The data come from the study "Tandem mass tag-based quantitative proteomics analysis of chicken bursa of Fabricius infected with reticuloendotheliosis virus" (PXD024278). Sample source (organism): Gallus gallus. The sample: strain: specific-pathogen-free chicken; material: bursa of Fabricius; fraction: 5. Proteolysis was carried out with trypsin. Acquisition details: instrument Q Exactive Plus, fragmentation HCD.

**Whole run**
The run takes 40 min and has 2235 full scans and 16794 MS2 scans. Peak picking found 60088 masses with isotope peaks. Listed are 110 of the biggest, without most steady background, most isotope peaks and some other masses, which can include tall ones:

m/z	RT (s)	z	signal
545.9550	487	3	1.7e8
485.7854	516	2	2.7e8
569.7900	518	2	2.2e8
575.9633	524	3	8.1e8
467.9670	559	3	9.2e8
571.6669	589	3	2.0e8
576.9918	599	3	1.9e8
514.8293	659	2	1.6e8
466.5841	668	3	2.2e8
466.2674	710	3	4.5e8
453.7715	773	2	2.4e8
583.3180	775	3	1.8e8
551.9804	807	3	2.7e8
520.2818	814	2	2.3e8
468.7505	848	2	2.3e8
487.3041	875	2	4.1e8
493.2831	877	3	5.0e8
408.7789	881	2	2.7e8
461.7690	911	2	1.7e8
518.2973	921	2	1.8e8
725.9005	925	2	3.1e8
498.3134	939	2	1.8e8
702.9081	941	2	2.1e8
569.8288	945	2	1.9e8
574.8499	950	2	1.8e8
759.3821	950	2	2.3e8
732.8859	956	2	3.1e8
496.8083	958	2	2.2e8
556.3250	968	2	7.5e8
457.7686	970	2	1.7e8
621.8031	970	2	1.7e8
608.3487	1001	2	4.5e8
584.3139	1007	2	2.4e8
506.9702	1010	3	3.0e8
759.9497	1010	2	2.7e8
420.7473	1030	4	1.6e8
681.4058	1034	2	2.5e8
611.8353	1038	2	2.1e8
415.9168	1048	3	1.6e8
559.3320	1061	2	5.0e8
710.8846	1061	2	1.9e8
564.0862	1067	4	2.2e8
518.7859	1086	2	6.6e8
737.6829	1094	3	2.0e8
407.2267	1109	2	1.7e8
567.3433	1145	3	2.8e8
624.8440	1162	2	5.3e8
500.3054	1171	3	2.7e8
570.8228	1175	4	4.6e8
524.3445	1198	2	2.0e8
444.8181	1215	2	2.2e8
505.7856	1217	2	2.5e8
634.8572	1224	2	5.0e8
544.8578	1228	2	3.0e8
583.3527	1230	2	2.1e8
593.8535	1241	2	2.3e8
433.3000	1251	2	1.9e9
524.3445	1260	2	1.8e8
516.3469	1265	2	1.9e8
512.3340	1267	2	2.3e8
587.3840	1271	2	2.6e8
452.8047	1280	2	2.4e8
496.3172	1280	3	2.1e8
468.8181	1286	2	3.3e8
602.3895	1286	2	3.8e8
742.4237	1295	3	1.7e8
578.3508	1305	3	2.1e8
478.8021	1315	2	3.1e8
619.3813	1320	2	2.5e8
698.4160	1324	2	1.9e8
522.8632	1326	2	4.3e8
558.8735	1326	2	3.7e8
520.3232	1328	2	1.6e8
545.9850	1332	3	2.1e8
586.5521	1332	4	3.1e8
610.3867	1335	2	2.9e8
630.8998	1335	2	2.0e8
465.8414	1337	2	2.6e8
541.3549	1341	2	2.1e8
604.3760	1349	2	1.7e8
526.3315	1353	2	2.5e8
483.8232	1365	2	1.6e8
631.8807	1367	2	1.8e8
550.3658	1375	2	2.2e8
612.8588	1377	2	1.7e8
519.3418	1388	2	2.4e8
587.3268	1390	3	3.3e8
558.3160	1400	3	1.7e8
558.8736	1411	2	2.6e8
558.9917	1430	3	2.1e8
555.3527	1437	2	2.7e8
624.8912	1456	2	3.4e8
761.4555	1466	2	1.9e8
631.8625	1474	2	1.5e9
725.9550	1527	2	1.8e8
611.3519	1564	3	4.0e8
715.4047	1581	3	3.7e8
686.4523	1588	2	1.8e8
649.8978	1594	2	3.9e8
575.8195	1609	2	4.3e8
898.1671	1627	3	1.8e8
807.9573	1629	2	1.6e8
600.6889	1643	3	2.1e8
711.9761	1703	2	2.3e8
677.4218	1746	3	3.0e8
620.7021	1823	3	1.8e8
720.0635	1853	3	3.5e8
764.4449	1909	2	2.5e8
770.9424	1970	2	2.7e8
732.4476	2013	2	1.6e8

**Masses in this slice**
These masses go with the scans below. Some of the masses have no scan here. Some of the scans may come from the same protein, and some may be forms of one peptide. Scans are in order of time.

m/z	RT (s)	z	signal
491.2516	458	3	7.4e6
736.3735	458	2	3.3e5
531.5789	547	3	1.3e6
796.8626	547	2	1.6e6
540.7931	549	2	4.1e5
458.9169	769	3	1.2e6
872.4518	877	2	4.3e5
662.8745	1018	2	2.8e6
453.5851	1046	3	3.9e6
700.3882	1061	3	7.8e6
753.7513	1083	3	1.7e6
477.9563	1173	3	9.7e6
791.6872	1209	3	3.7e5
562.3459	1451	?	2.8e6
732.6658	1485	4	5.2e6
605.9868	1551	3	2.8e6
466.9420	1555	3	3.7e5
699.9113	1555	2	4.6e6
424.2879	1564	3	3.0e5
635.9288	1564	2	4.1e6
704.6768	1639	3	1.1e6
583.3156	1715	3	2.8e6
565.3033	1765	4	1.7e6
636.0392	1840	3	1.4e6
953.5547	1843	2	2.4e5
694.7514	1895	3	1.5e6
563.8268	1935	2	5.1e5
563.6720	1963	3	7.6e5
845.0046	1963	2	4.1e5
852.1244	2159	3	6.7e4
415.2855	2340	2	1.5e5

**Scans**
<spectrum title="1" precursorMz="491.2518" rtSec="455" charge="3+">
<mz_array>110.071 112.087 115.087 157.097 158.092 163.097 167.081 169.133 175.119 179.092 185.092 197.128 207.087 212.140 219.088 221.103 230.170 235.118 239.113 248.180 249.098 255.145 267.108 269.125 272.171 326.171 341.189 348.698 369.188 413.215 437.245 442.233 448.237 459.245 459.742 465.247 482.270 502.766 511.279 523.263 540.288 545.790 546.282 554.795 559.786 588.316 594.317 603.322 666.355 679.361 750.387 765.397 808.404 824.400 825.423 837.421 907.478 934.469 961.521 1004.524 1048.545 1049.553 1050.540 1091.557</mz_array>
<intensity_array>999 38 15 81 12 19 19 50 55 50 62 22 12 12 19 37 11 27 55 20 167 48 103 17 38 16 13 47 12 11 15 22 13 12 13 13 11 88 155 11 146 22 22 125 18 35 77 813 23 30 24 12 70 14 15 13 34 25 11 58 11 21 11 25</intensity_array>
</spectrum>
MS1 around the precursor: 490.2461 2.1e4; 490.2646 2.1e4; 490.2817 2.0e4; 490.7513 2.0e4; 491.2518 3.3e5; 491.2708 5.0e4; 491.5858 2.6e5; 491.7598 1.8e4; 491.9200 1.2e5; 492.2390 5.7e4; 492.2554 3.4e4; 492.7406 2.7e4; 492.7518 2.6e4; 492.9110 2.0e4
Putative peptide: [+42.0106]-SHPSPVERPGNPR, probability 99%
Protein: Peptidyl-prolyl cis-trans isomerase D (PPID, E1BXG9)
Fragment matches: {"H immonium": 110.071, "R-17 immonium": 112.087, "int(PS-28)": 157.097, "y1-17": 158.092, "int(PS-18)": 167.081, "int(PV-28)": 169.133, "y1": 175.119, "int(PS)": 185.092, "int(PV)": 197.128, "int(HP)": 235.118, "a2": 239.113, "b2-18": 249.098, "y2-17": 255.145, "b2": 267.108, "int(PGN)": 269.125, "y2": 272.171, "int(PVE)": 326.171, "y6^2": 348.698, "y3-17": 369.188, "y7^2": 413.215, "y12^3": 448.237, "int(PVER)": 482.270, "y9-17^2": 502.766, "y9^2": 511.279, "y5-17": 523.263, "y5": 540.288, "y10-18^2": 545.790, "y10-17^2": 546.282, "y10^2": 554.795, "y11-18^2": 594.317, "y11^2": 603.322, "int(PSPVER)": 666.355, "y6-17": 679.361, "y7-17": 808.404, "y7": 825.423, "y8-17": 907.478, "y9-17": 1004.524, "y10-17": 1091.557}

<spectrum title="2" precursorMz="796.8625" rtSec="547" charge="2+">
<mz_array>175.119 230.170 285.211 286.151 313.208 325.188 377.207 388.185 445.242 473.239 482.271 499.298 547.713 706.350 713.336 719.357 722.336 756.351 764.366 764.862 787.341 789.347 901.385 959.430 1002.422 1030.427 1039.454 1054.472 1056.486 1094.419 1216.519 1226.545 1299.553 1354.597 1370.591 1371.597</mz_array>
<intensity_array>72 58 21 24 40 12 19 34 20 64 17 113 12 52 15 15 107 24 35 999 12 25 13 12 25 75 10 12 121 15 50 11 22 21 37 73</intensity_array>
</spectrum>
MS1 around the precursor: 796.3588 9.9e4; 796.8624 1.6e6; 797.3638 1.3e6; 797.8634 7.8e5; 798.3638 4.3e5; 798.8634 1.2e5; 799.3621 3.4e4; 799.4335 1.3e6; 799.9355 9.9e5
Putative peptide: [+229.1629]-M[+15.9949]C[+57.0215]PGC[+57.0215]NEPVQR, probability 99%
Protein: E3 ubiquitin-protein ligase Hakai (CBLL1, Q5ZHZ4)
Fragment matches: {"y1": 175.119, "cleaved tag": 230.170, "y2-17": 286.151, "b1": 377.207, "b2-64": 473.239, "y4-17": 482.271, "y4": 499.298, "prec-64^2": 764.862, "b5-64": 787.341, "b6-64": 901.385, "y8": 959.430, "b7-64": 1030.427, "y9-17": 1039.454, "y9": 1056.486, "b7": 1094.419, "y10": 1216.519, "b9-64": 1226.545, "b10-64": 1354.597}

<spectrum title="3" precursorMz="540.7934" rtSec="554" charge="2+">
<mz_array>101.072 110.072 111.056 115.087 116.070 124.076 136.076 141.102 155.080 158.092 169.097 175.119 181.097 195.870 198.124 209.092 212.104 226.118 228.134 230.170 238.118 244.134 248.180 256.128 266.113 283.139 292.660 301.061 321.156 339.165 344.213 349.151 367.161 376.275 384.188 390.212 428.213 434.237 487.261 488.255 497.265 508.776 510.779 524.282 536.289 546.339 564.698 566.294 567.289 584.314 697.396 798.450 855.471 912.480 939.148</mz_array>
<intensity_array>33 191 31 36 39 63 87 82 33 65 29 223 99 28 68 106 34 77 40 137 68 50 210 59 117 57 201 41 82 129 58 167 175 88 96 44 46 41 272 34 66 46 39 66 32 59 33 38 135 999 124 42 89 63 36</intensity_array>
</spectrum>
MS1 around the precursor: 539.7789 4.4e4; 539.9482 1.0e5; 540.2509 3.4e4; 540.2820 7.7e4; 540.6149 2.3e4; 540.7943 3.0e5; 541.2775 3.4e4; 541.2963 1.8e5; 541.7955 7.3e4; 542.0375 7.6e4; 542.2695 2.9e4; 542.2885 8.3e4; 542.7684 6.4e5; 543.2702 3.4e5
Putative peptide: none found

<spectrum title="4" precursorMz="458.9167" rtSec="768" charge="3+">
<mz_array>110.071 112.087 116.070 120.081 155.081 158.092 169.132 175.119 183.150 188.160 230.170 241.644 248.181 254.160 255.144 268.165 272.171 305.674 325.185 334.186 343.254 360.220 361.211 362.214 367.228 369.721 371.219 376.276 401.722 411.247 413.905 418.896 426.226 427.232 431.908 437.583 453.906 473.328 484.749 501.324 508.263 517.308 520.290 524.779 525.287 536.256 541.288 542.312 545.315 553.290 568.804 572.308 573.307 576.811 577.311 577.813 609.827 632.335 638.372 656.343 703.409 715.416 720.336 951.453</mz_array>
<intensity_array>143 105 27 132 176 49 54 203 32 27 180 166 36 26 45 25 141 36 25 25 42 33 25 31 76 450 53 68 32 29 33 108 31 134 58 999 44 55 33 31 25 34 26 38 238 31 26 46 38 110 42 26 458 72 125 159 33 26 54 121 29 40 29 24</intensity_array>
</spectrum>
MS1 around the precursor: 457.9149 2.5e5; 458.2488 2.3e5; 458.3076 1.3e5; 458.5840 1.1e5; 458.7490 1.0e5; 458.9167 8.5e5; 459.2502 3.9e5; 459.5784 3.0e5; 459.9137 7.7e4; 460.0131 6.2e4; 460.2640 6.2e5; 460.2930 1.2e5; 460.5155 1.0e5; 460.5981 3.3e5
Putative peptide: [+229.1629]-LDDM[+15.9949]INRPR, probability 99%
Protein: ubiquitinyl hydrolase 1 (USP9, E1BWJ5)
Fragment matches: {"R-17 immonium": 112.087, "y1-17": 158.092, "y1": 175.119, "cleaved tag": 230.170, "y2-18": 254.160, "y2-17": 255.144, "y2": 272.171, "b1": 343.254, "y6-64^2": 369.721, "y6^2": 401.722, "y3-17": 411.247, "prec-64^3": 437.583, "y4-17": 525.287, "y4": 542.312, "a3": 545.315, "b3": 573.307, "y5-17": 638.372, "b4-64": 656.343, "b4": 720.336}

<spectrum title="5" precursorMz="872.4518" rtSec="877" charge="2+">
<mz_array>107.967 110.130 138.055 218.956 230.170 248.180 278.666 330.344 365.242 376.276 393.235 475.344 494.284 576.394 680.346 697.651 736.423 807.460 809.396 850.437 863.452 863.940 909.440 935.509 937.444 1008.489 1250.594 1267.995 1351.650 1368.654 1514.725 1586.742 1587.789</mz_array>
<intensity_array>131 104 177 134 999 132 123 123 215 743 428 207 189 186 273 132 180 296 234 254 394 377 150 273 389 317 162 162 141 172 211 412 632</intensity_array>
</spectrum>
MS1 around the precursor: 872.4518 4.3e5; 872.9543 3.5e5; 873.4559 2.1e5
Putative peptide: [+229.1629]-YTGEEQAC[+57.0215]TVK[+229.1629], probability 99%
Protein: Fibronectin type III domain-containing protein 3B (FNDC3B, A0A8V0Z6T3)
Fragment matches: {"cleaved tag": 230.170, "a1": 365.242, "y1": 376.276, "b1": 393.235, "y2": 475.344, "b2": 494.284, "y3": 576.394, "b4": 680.346, "y4": 736.423, "y5": 807.460, "b5": 809.396, "prec-18^2": 863.452, "prec-17^2": 863.940, "y6": 935.509, "b6": 937.444, "b7": 1008.489, "y10": 1351.650, "b10": 1368.654}

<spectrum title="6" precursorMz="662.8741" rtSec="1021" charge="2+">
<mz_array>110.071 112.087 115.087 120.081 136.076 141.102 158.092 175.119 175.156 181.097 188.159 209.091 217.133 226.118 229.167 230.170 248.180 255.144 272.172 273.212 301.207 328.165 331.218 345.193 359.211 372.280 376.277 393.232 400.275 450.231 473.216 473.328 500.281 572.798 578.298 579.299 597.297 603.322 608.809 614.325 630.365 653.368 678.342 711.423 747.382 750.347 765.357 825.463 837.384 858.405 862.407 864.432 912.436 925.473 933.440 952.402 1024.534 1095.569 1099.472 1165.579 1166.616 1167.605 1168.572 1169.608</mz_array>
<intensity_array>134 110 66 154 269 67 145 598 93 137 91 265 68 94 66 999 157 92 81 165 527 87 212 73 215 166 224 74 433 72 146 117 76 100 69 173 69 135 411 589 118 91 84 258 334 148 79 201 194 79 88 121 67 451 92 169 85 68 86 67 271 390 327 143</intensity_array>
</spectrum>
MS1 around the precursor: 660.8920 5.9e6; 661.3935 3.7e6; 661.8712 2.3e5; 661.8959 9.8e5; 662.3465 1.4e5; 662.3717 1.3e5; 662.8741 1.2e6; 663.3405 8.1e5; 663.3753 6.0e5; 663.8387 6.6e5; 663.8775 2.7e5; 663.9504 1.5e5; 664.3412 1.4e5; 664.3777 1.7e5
Putative peptide: [+229.1629]-AVPVDNPVER, probability 99%
Protein: Choline/ethanolamine transporter FLVCR1 (TATDN3, A0A8V0ZRH2)
Fragment matches: {"R-17 immonium": 112.087, "y1-17": 158.092, "y1": 175.119, "cleaved tag": 230.170, "a1": 273.212, "b1": 301.207, "a2": 372.280, "b2": 400.275, "y4": 500.281, "y5-17": 597.297, "y5": 614.325, "b5": 711.423, "b6": 825.463, "y8": 925.473, "y9": 1024.534}
Probable co-eluting peptide: [+229.1629]-YADGEVVMGR (2+, m/z 663.34): b3 579.299, y7 747.382, b5 765.357, y8 862.407, b6 864.432, y9 933.440

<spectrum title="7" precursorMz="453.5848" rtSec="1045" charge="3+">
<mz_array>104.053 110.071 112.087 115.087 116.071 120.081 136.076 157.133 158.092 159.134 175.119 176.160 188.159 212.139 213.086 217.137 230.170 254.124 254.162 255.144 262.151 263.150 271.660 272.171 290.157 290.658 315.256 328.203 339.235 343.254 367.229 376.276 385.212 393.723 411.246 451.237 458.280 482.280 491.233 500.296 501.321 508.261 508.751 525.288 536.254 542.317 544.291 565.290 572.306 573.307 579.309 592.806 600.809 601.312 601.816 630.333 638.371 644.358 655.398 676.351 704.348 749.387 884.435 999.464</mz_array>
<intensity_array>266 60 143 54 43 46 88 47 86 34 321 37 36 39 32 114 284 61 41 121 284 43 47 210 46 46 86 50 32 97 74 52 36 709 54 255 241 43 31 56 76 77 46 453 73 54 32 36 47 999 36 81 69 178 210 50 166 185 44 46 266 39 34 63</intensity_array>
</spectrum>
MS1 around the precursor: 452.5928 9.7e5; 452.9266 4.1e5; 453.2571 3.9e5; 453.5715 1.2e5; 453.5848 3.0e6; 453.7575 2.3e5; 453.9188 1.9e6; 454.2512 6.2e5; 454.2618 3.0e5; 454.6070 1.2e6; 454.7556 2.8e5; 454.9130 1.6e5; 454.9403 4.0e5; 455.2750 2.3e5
Against scan 4, this peptide measures about 16.00 Da lighter. Shared peaks include scan 4's b1, b3, y1, y2 and y4. Shifted by that mass, divided by the ion's charge: that scan's b4 to 704.348, y6^2 to 393.723.
Putative peptide: [+229.1629]-LDDMINRPR, probability 99%
Protein: ubiquitinyl hydrolase 1 (USP9, E1BWJ5)
Fragment matches: {"M immonium": 104.053, "R-17 immonium": 112.087, "y1-17": 158.092, "y1": 175.119, "cleaved tag": 230.170, "y2-18": 254.162, "y2-17": 255.144, "y4-17^2": 263.150, "y4^2": 271.660, "y2": 272.171, "a1": 315.256, "y5^2": 328.203, "b1": 343.254, "y6-17^2": 385.212, "y6^2": 393.723, "y3-17": 411.246, "y7^2": 451.237, "b2": 458.280, "y8^2": 508.751, "y4-17": 525.288, "y4": 542.317, "b7^2": 544.291, "b3": 573.307, "y5-17": 638.371, "y5": 655.398, "a4": 676.351, "b4": 704.348, "y7-17": 884.435, "y8-17": 999.464}

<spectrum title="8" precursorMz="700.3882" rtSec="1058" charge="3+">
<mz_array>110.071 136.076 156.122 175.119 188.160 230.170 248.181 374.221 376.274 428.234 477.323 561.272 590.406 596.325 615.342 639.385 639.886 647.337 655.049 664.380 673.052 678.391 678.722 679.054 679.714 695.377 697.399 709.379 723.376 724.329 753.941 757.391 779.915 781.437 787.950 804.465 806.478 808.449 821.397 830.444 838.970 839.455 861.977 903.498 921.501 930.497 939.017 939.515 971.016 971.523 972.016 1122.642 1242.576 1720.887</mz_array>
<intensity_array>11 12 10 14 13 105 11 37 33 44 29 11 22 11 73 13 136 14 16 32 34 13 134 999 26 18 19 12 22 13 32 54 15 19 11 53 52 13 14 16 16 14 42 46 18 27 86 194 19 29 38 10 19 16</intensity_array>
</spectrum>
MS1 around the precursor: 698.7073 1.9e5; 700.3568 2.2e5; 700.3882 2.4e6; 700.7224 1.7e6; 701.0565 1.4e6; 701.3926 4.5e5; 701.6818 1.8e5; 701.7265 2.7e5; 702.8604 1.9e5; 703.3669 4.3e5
Putative peptide: [+229.1629]-M[+15.9949]DTIDK[+229.1629]DSELTK[+229.1629], probability 99%
Protein: ubiquitinyl hydrolase 1 (USP9, E1BWJ5)
Fragment matches: {"cleaved tag": 230.170, "y1": 376.274, "b2-64": 428.234, "y2": 477.323, "y3": 590.406, "y7^2": 639.886, "b7^2": 647.337, "prec-64^3": 679.054, "y8^2": 697.399, "y9^2": 753.941, "b5-64": 757.391, "y10^2": 804.465, "y5": 806.478, "y11^2": 861.977, "y6-18": 903.498, "y6": 921.501}

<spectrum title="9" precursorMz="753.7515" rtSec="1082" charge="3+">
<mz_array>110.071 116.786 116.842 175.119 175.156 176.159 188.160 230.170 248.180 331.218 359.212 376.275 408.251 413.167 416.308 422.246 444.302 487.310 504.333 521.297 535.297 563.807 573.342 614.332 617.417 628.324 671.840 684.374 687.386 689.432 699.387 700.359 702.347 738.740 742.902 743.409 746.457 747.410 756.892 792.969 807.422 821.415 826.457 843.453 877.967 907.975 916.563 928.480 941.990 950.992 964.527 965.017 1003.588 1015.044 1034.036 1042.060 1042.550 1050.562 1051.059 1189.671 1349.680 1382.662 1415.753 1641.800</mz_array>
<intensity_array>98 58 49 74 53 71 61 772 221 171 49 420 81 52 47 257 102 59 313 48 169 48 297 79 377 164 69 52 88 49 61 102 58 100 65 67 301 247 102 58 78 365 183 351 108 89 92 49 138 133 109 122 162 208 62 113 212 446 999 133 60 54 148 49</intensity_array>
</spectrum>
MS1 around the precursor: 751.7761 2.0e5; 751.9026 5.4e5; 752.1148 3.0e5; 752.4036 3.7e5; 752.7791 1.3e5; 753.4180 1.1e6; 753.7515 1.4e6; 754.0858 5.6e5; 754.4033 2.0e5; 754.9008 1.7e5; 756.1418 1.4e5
Putative peptide: [+229.1629]-TIENRPEGESGIELQK[+229.1629] with an M+1 precursor, probability 99%
Protein: phosphatidylinositol-3,5-bisphosphate 3-phosphatase (MTMR3, A0A8V0X4W3)
Fragment matches: {"cleaved tag": 230.170, "b1": 331.218, "y1": 376.275, "int(PEGE)": 413.167, "a2": 416.308, "b5^2": 422.246, "b2": 444.302, "y2-17": 487.310, "y2": 504.333, "b7^2": 535.297, "b8^2": 563.807, "b3": 573.342, "y3": 617.417, "b9^2": 628.324, "b10^2": 671.840, "b4": 687.386, "y11-18^2": 699.387, "b11^2": 700.359, "y4": 746.457, "prec-18^3": 747.410, "b12^2": 756.892, "b13^2": 821.415, "b5-17": 826.457, "y13^2": 843.453, "b14^2": 877.967, "y14^2": 907.975, "y6": 916.563, "b15^2": 941.990, "y15^2": 964.527, "y7": 1003.588, "y9": 1189.671, "b11-17": 1382.662, "y11": 1415.753, "b13": 1641.800}

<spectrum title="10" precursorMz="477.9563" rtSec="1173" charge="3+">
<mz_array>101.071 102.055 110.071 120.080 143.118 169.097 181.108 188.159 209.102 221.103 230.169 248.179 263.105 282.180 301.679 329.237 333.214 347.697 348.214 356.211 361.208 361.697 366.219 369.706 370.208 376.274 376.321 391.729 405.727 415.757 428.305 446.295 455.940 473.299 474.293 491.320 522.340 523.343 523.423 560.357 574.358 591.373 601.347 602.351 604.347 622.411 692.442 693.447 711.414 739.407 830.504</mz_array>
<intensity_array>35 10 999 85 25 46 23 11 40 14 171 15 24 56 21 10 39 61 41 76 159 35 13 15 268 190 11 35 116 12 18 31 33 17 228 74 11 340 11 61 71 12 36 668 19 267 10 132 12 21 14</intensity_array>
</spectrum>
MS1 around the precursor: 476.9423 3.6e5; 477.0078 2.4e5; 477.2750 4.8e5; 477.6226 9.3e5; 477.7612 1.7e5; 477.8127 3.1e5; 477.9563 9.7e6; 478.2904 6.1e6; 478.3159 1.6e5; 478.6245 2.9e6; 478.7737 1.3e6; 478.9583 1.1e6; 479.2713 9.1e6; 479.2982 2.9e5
Putative peptide: [+229.1629]-MIQHAVFK[+229.1629], probability 99%
Protein: Signal recognition particle 54 kDa protein (SRP54, A0A8V0XZ11)
Fragment matches: {"Q immonium": 101.071, "H immonium": 110.071, "F immonium": 120.080, "int(HA-28)": 181.108, "int(HA)": 209.102, "cleaved tag": 230.169, "a1": 333.214, "b1": 361.208, "b4-17^2": 361.697, "b4^2": 370.208, "y1": 376.274, "b5^2": 405.727, "y5^2": 415.757, "a2": 446.295, "b2": 474.293, "y2": 523.343, "a3": 574.358, "b3": 602.351, "y3": 622.411, "y4": 693.447, "a4": 711.414, "b4": 739.407, "y5": 830.504}

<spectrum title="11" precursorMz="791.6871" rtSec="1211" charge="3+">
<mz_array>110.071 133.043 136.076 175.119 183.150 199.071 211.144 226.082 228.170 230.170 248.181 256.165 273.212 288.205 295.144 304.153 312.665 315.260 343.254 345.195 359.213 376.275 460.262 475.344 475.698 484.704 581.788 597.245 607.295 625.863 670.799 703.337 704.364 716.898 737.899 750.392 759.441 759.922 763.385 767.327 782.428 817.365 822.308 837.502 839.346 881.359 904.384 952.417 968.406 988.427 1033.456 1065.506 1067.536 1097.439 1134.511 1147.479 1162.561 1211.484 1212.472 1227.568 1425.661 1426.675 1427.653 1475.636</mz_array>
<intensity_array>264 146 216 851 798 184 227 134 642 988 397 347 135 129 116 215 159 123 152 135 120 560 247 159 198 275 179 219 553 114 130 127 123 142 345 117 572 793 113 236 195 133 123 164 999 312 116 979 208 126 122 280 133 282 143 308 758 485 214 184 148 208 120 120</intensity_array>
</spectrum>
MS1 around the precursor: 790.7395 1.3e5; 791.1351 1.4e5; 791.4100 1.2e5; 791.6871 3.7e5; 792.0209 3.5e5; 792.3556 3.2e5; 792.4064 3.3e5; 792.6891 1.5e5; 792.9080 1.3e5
Putative peptide: [+229.1629]-ETM[+15.9949]C[+57.0215]NSENPIINQC[+57.0215]FDR, probability 99%
Protein: Unconventional myosin-Ic (MYO1C, Q5ZLA6)
Fragment matches: {"C(cam) immonium": 133.043, "y1": 175.119, "cleaved tag": 230.170, "b1": 359.213, "b2": 460.262, "y9^2": 581.788, "y4": 597.245, "b3": 607.295, "y11^2": 703.337, "b4": 767.327, "b5-64": 817.365, "y6-17": 822.308, "y6": 839.346, "b5": 881.359, "y7": 952.417, "b6": 968.406, "y8": 1065.506, "b7": 1097.439, "y9": 1162.561, "b8": 1211.484, "y12-17": 1475.636}

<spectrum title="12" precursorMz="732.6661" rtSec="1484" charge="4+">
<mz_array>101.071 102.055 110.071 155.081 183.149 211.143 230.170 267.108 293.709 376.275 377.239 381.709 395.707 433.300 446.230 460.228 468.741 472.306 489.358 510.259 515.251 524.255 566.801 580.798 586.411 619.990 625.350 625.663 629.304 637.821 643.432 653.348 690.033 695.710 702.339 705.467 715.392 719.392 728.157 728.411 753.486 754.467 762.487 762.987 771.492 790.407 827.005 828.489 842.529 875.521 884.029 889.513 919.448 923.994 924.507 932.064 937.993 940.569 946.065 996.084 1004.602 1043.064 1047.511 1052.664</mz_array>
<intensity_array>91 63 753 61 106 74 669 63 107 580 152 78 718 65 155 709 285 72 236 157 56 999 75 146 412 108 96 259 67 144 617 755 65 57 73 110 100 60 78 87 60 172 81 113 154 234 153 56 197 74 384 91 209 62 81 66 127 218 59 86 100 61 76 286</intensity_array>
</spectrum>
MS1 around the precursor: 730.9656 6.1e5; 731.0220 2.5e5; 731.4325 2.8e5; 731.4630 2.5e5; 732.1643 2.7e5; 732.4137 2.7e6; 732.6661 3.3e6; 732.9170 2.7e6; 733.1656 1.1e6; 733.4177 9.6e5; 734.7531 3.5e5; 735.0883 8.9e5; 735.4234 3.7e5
Putative peptide: [+229.1629]-FFEHEQLNENK[+229.1629]PLAQGPLK[+229.1629] with an M+1 precursor, probability 99%
Protein: 5'-nucleotidase, cytosolic IB (NT5C1B, F1NV37)
Fragment matches: {"Q immonium": 101.071, "E immonium": 102.055, "H immonium": 110.071, "int(GP)": 155.081, "int(PL-28)": 183.149, "int(PL)": 211.143, "cleaved tag": 230.170, "int(EH)": 267.108, "y3^2": 293.709, "y1": 376.275, "b1": 377.239, "b4^2": 395.707, "b5^2": 460.228, "int(NK[+229.1629])": 472.306, "y2": 489.358, "b6-18^2": 515.251, "b6^2": 524.255, "b7^2": 580.798, "y3": 586.411, "a3": 625.350, "b11^3": 625.663, "b8-17^2": 629.304, "b8^2": 637.821, "y4": 643.432, "b3": 653.348, "b13^3": 695.710, "b9^2": 702.339, "y9^2": 705.467, "int(NENK[+229.1629])": 715.392, "b14^3": 719.392, "prec-17^4": 728.157, "prec-17^4 M+1": 728.411, "y5-17": 754.467, "y10^2": 762.487, "y10^2 M+1": 762.987, "y5": 771.492, "b4": 790.407, "y11^2": 827.005, "y6": 842.529, "y12-17^2": 875.521, "y12^2": 884.029, "b5": 919.448, "y13-17^2": 932.064, "b11^2": 937.993, "y13^2": 940.569, "y14-17^2": 996.084, "y14^2": 1004.602, "b13^2": 1043.064, "b6": 1047.511, "y8": 1052.664}

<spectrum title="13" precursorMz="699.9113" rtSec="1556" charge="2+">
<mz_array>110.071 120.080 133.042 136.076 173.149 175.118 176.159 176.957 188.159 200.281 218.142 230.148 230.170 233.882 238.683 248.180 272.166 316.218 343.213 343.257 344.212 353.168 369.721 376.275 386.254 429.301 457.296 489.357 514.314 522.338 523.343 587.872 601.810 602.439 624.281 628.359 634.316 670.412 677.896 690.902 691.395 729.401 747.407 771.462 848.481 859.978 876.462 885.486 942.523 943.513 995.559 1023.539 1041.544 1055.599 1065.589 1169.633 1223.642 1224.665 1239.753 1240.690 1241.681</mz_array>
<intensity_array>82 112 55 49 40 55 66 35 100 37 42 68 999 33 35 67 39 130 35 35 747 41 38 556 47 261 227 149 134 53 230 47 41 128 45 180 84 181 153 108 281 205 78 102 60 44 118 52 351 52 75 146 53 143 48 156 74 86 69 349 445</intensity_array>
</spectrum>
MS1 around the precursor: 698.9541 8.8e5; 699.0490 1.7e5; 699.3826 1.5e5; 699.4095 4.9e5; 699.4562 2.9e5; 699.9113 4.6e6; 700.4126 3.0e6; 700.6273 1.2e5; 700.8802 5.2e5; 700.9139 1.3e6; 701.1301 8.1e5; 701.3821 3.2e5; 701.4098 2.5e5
Putative peptide: [+229.1629]-NIGNTFFK[+229.1629], probability 99%
Protein: Peptidyl-prolyl cis-trans isomerase D (PPID, E1BXG9)
Fragment matches: {"F immonium": 120.080, "cleaved tag": 230.170, "a1": 316.218, "b1": 344.212, "y1": 376.275, "a2": 429.301, "b2": 457.296, "b3": 514.314, "y2": 523.343, "b4": 628.359, "y3": 670.412, "prec-18^2": 690.902, "prec-17^2": 691.395, "b5": 729.401, "y4": 771.462, "a6": 848.481, "b6": 876.462, "y5": 885.486, "y6": 942.523, "b7": 1023.539, "y7": 1055.599}

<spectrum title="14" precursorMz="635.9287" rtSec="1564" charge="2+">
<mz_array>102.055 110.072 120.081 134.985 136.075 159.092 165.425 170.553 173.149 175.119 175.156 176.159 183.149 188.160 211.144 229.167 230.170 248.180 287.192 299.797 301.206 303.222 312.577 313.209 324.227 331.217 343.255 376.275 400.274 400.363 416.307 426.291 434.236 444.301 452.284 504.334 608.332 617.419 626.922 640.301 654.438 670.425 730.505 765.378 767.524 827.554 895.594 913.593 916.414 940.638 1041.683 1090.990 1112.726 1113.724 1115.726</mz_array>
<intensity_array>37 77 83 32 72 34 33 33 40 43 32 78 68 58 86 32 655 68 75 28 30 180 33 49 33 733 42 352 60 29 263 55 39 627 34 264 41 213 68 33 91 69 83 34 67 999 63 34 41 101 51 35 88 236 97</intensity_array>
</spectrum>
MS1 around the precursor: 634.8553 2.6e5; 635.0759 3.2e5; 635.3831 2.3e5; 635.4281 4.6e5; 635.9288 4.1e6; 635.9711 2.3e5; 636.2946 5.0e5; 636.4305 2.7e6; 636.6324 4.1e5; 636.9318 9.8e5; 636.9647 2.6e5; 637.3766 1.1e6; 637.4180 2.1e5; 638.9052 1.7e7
Putative peptide: [+229.1629]-TIPIIQK[+229.1629], probability 99%
Protein: All-trans-retinol 13,14-reductase (RETSAT, A0A8V0ZCJ6)
Fragment matches: {"int(IP-28)": 183.149, "int(IP)": 211.144, "cleaved tag": 230.170, "a1": 303.222, "int(IPI)": 324.227, "b1": 331.217, "y1": 376.275, "a2": 416.307, "b2-18": 426.291, "b2": 444.301, "int(PIIQ)": 452.284, "y2": 504.334, "y3": 617.419, "prec-18^2": 626.922, "b4": 654.438, "y4": 730.505, "b5": 767.524, "y5": 827.554, "y6": 940.638}

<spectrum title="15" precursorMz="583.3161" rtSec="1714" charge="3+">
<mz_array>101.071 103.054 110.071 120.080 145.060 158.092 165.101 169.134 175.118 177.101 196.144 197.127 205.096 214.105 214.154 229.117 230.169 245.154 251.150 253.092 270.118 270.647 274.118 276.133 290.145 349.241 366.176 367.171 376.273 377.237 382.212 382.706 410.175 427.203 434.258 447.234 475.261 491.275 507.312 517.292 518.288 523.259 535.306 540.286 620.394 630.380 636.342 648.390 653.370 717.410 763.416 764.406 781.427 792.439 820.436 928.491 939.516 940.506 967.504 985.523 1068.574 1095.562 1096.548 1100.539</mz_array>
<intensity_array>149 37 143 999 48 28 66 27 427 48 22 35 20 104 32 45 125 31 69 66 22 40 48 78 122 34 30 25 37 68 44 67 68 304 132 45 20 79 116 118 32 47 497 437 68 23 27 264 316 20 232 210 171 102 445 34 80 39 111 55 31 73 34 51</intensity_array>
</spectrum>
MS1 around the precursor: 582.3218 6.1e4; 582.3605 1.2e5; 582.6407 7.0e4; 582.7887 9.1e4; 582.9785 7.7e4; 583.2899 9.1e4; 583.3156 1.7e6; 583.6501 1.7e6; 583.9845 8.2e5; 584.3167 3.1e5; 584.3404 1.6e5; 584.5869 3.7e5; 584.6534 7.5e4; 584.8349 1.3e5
Putative peptide: [+229.1629]-FGTLN[+0.9840]GFQILHDR, probability 99%
Protein: ubiquitinyl hydrolase 1 (USP9, E1BWJ5)
Fragment matches: {"Q immonium": 101.071, "H immonium": 110.071, "F immonium": 120.080, "y1-17": 158.092, "y1": 175.118, "int(GF-28)": 177.101, "int(GF)": 205.096, "y3^2": 214.105, "int(LN[+0.9840])": 229.117, "cleaved tag": 230.169, "int(LH)": 251.150, "int(HD)": 253.092, "y4^2": 270.647, "int(FQ)": 276.133, "y2": 290.145, "a1": 349.241, "int(LHD)": 366.176, "b1": 377.237, "y6-18^2": 382.212, "y6-17^2": 382.706, "y3-17": 410.175, "y3": 427.203, "b2": 434.258, "a3": 507.312, "b3-18": 517.292, "y4-17": 523.259, "b3": 535.306, "y4": 540.286, "a4": 620.394, "b4-18": 630.380, "y5-17": 636.342, "b4": 648.390, "y5": 653.370, "b5": 763.416, "y6-17": 764.406, "y6": 781.427, "a6": 792.439, "b6": 820.436, "y7": 928.491, "b7": 967.504, "y8": 985.523, "b8": 1095.562, "y9": 1100.539}

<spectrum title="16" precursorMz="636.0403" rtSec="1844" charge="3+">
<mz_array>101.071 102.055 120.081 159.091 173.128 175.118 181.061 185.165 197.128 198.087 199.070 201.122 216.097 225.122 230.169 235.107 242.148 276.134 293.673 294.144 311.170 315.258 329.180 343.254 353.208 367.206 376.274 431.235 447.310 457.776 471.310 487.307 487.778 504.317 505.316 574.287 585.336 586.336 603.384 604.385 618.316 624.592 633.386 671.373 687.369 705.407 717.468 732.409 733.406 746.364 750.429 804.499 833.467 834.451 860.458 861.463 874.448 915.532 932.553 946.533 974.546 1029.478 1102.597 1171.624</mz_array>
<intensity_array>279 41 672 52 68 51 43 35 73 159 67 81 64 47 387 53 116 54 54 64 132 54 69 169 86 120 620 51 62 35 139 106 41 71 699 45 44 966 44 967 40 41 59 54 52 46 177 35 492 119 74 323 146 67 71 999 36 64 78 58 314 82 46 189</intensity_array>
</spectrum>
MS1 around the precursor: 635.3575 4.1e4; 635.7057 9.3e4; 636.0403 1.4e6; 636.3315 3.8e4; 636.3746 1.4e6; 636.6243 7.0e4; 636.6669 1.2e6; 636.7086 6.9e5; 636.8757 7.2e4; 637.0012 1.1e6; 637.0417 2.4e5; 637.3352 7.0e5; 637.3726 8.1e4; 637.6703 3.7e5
Putative peptide: [+229.1629]-IQDFQLQSIVEK[+229.1629], probability 99%
Protein: RNA helicase (IFIH1, A0A1D5P5I0)
Fragment matches: {"Q immonium": 101.071, "E immonium": 102.055, "F immonium": 120.081, "int(SI-28)": 173.128, "int(QS-18)": 198.087, "int(SI)": 201.122, "int(QS)": 216.097, "cleaved tag": 230.169, "int(QL)": 242.148, "int(FQ)": 276.134, "int(LQS-18)": 311.170, "a1": 315.258, "int(LQS)": 329.180, "b1": 343.254, "y1": 376.274, "y6-18^2": 457.776, "b2": 471.310, "y2-18": 487.307, "y2": 505.316, "b3": 586.336, "y3": 604.385, "a4": 705.407, "y4": 717.468, "b4": 733.406, "y5": 804.499, "a5": 833.467, "b5": 861.463, "y6-17": 915.532, "y6": 932.553, "b6": 974.546, "b7": 1102.597, "b8-18": 1171.624}

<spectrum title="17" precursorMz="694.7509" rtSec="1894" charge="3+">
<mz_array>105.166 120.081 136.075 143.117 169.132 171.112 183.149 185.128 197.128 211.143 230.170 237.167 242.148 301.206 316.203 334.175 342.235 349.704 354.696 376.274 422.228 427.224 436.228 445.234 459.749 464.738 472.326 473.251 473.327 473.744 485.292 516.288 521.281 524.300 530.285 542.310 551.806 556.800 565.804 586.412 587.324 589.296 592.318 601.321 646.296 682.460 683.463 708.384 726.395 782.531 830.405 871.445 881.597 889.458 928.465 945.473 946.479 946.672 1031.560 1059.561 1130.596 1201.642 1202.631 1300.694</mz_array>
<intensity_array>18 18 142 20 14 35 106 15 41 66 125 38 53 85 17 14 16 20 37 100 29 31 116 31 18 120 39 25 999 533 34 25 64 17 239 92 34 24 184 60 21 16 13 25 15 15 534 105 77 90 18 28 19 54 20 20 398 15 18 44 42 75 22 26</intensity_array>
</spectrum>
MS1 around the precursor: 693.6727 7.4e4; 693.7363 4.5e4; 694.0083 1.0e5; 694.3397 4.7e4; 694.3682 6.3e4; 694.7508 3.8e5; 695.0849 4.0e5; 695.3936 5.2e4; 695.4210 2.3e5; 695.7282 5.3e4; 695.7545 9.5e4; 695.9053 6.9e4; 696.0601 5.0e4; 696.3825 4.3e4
Putative peptide: [+229.1629]-APSGPSYGLAAVVPLPK[+229.1629], probability 99%
Protein: Synaptopodin (SYNPO, A0A8V0YQQ2)
Fragment matches: {"Y immonium": 136.075, "int(GL-28)": 143.117, "int(VP-28)": 169.132, "int(GL)": 171.112, "int(PL-28)": 183.149, "int(LA)": 185.128, "int(VP)": 197.128, "int(PL)": 211.143, "cleaved tag": 230.170, "y2^2": 237.167, "int(GLA)": 242.148, "b1": 301.206, "int(YGL)": 334.175, "y4^2": 342.235, "y1": 376.274, "y2": 473.327, "b3": 485.292, "b4-18": 524.300, "b4": 542.310, "y3": 586.412, "int(PSYGLA)": 589.296, "y4": 683.463, "b6-18": 708.384, "b6": 726.395, "y5": 782.531, "b7-18": 871.445, "y6": 881.597, "b7": 889.458, "b8-18": 928.465, "b8": 946.479, "b9": 1059.561, "b10": 1130.596, "b11": 1201.642, "b12": 1300.694}

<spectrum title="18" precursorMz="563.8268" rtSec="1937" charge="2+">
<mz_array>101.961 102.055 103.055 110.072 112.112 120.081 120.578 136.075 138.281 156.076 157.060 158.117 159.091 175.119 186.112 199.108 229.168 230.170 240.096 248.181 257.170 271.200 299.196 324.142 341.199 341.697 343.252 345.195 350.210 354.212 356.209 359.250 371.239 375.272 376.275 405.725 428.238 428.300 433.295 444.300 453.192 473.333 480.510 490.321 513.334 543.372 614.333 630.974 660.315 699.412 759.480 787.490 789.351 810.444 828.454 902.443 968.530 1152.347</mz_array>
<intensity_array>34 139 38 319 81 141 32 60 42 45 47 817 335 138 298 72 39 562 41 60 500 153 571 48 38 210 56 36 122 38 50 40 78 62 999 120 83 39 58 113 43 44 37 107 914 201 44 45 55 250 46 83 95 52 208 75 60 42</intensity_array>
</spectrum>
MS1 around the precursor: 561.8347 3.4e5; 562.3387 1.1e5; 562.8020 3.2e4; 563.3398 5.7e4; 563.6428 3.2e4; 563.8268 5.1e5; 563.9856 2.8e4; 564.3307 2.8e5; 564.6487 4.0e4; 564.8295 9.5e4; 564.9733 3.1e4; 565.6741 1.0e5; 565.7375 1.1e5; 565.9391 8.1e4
Putative peptide: no reliable match

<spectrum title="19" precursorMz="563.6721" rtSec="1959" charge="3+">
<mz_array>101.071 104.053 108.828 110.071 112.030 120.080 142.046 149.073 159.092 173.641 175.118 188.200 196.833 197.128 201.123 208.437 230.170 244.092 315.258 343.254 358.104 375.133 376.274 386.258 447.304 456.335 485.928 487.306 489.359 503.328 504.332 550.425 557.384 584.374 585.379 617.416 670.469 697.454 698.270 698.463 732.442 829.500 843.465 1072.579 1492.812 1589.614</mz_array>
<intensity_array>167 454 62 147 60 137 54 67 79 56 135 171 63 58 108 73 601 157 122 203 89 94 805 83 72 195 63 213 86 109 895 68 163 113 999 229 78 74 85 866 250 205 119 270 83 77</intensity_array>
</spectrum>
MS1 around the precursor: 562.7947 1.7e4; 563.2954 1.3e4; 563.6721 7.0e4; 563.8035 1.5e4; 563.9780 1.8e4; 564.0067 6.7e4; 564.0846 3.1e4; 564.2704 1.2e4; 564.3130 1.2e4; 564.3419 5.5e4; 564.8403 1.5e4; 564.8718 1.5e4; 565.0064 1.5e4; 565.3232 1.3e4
Putative peptide: [+229.1629]-IIEIMQDIQK[+229.1629], probability 99%
Protein: RNA helicase (IFIH1, A0A1D5P5I0)
Fragment matches: {"Q immonium": 101.071, "M immonium": 104.053, "cleaved tag": 230.170, "int(QD)": 244.092, "a1": 315.258, "b1": 343.254, "int(MQD)": 375.133, "y1": 376.274, "b2": 456.335, "y2-17": 487.306, "y2": 504.332, "a3": 557.384, "b3": 585.379, "y3": 617.416, "a4": 670.469, "b4": 698.463, "y4": 732.442, "b5": 829.500, "y5-17": 843.465, "b7": 1072.579}

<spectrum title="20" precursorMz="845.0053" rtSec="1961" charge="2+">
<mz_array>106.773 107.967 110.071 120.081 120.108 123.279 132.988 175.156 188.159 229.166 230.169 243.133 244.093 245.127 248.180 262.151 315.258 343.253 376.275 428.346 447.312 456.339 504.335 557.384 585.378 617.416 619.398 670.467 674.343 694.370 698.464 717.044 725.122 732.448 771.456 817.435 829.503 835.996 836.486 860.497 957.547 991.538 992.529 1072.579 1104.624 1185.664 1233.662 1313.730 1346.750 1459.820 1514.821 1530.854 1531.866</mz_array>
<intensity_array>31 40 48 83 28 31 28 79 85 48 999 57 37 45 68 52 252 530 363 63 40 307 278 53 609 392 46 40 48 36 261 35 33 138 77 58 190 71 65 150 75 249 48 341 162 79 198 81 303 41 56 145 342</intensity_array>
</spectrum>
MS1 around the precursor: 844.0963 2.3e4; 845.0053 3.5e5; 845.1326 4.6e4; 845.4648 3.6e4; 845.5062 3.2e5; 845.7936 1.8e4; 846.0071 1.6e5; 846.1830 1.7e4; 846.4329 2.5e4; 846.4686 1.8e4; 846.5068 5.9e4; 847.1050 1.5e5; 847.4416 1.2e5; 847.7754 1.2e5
The same neutral mass as scan 19, at another charge and at about the same time. Recurring here: scan 19's b3, b4, b5, b7, y1, y2, y3 and y4.
Putative peptide: [+229.1629]-IIEIMQDIQK[+229.1629], probability 99%
Protein: RNA helicase (IFIH1, A0A1D5P5I0)
Fragment matches: {"cleaved tag": 230.169, "int(IE)": 243.133, "int(QD)": 244.093, "a1": 315.258, "b1": 343.253, "y1": 376.275, "a2": 428.346, "b2": 456.339, "y2": 504.335, "a3": 557.384, "b3": 585.378, "y3": 617.416, "a4": 670.467, "b4": 698.464, "y4": 732.448, "b5": 829.503, "prec-18^2": 835.996, "prec-17^2": 836.486, "y5": 860.497, "b6": 957.547, "y6": 991.538, "b7": 1072.579, "y7": 1104.624, "b8": 1185.664, "y8": 1233.662, "b9": 1313.730, "y9": 1346.750}

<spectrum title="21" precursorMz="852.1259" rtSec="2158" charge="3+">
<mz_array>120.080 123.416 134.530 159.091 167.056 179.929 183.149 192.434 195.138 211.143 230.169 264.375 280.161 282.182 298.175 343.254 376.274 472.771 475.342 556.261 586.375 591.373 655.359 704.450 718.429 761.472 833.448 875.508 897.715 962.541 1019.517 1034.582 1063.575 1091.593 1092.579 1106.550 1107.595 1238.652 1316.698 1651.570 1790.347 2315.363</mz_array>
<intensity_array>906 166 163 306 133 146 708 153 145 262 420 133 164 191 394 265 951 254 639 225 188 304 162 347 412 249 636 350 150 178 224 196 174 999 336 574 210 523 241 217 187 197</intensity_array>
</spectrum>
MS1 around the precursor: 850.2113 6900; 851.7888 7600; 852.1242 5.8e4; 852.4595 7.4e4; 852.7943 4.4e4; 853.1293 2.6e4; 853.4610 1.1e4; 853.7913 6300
Putative peptide: [+229.1629]-IFTLGNSEFPISWDNEVK[+229.1629], probability 99%
Protein: Actin-histidine N-methyltransferase (SETD3, Q5ZML9)
Fragment matches: {"F immonium": 120.080, "W immonium": 159.091, "int(PI-28)": 183.149, "int(PI)": 211.143, "cleaved tag": 230.169, "int(PIS-18)": 280.161, "int(PIS)": 298.175, "b1": 343.254, "y1": 376.274, "y2": 475.342, "y3-18": 586.375, "b3": 591.373, "b4": 704.450, "y4": 718.429, "b5": 761.472, "y5": 833.448, "b6": 875.508, "b7": 962.541, "y6": 1019.517, "b8": 1091.593, "y7": 1106.550, "b9": 1238.652, "y9": 1316.698}

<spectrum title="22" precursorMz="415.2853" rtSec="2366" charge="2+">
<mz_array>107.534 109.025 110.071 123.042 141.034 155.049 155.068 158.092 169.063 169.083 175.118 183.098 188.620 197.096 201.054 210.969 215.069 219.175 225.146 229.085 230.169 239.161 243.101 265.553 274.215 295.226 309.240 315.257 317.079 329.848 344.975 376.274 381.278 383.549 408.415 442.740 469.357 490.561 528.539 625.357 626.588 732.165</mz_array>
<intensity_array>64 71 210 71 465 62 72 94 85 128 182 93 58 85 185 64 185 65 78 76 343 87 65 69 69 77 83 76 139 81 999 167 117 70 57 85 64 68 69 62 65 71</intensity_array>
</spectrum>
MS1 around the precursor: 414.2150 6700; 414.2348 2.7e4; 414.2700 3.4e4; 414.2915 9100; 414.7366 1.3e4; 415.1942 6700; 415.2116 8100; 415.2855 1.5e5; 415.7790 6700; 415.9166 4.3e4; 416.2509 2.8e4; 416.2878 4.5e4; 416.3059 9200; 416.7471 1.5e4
Putative peptide: unassigned

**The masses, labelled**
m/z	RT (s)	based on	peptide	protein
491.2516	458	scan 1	[+42.0106]-SHPSPVERPGNPR	PPID
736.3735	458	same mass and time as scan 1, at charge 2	[+42.0106]-SHPSPVERPGNPR	PPID
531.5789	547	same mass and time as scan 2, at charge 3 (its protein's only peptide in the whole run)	[+229.1629]-M[+15.9949]C[+57.0215]PGC[+57.0215]NEPVQR	CBLL1 (rests on one peptide)
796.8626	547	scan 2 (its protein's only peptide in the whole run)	[+229.1629]-M[+15.9949]C[+57.0215]PGC[+57.0215]NEPVQR	CBLL1 (rests on one peptide)
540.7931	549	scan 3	not assigned	-
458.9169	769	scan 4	[+229.1629]-LDDM[+15.9949]INRPR	USP9
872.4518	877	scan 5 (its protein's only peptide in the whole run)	[+229.1629]-YTGEEQAC[+57.0215]TVK[+229.1629]	FNDC3B (rests on one peptide)
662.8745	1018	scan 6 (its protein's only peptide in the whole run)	[+229.1629]-AVPVDNPVER	TATDN3 (rests on one peptide)
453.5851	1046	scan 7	[+229.1629]-LDDMINRPR	USP9
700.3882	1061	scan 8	[+229.1629]-M[+15.9949]DTIDK[+229.1629]DSELTK[+229.1629]	USP9
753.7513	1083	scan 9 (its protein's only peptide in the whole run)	[+229.1629]-TIENRPEGESGIELQK[+229.1629] with an M+1 precursor	MTMR3 (rests on one peptide)
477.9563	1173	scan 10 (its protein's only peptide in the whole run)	[+229.1629]-MIQHAVFK[+229.1629]	SRP54 (rests on one peptide)
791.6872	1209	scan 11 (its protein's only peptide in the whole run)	[+229.1629]-ETM[+15.9949]C[+57.0215]NSENPIINQC[+57.0215]FDR	MYO1C (rests on one peptide)
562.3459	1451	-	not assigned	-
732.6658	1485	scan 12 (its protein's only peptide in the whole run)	[+229.1629]-FFEHEQLNENK[+229.1629]PLAQGPLK[+229.1629] with an M+1 precursor	NT5C1B (rests on one peptide)
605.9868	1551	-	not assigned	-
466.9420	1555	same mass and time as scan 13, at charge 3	[+229.1629]-NIGNTFFK[+229.1629]	PPID
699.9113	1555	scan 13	[+229.1629]-NIGNTFFK[+229.1629]	PPID
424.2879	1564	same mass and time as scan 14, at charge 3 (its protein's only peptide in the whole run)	[+229.1629]-TIPIIQK[+229.1629]	RETSAT (rests on one peptide)
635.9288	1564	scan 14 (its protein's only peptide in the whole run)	[+229.1629]-TIPIIQK[+229.1629]	RETSAT (rests on one peptide)
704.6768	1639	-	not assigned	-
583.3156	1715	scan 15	[+229.1629]-FGTLN[+0.9840]GFQILHDR	USP9
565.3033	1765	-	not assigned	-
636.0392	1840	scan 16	[+229.1629]-IQDFQLQSIVEK[+229.1629]	IFIH1
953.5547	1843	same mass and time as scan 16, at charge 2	[+229.1629]-IQDFQLQSIVEK[+229.1629]	IFIH1
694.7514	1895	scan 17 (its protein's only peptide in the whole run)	[+229.1629]-APSGPSYGLAAVVPLPK[+229.1629]	SYNPO (rests on one peptide)
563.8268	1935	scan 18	not assigned	-
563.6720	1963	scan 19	[+229.1629]-IIEIMQDIQK[+229.1629]	IFIH1
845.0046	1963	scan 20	[+229.1629]-IIEIMQDIQK[+229.1629]	IFIH1
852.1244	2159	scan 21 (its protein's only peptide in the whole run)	[+229.1629]-IFTLGNSEFPISWDNEVK[+229.1629]	SETD3 (rests on one peptide)
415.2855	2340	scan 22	not assigned	-

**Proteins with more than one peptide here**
- Scans 1 and 13: 2 peptides of Peptidyl-prolyl cis-trans isomerase D (PPID, E1BXG9). These scans cover residues 2-14 and 228-235 of its 370 residues.
- Scans 4, 7, 8 and 15: 3 peptides of ubiquitinyl hydrolase 1 (USP9, E1BWJ5). These scans cover residues 75-83, 228-240 and 1955-1966 of its 2552 residues.
- Scans 16, 19 and 20: 2 peptides of RNA helicase (IFIH1, A0A1D5P5I0). These scans cover residues 647-656 and 948-959 of its 1102 residues.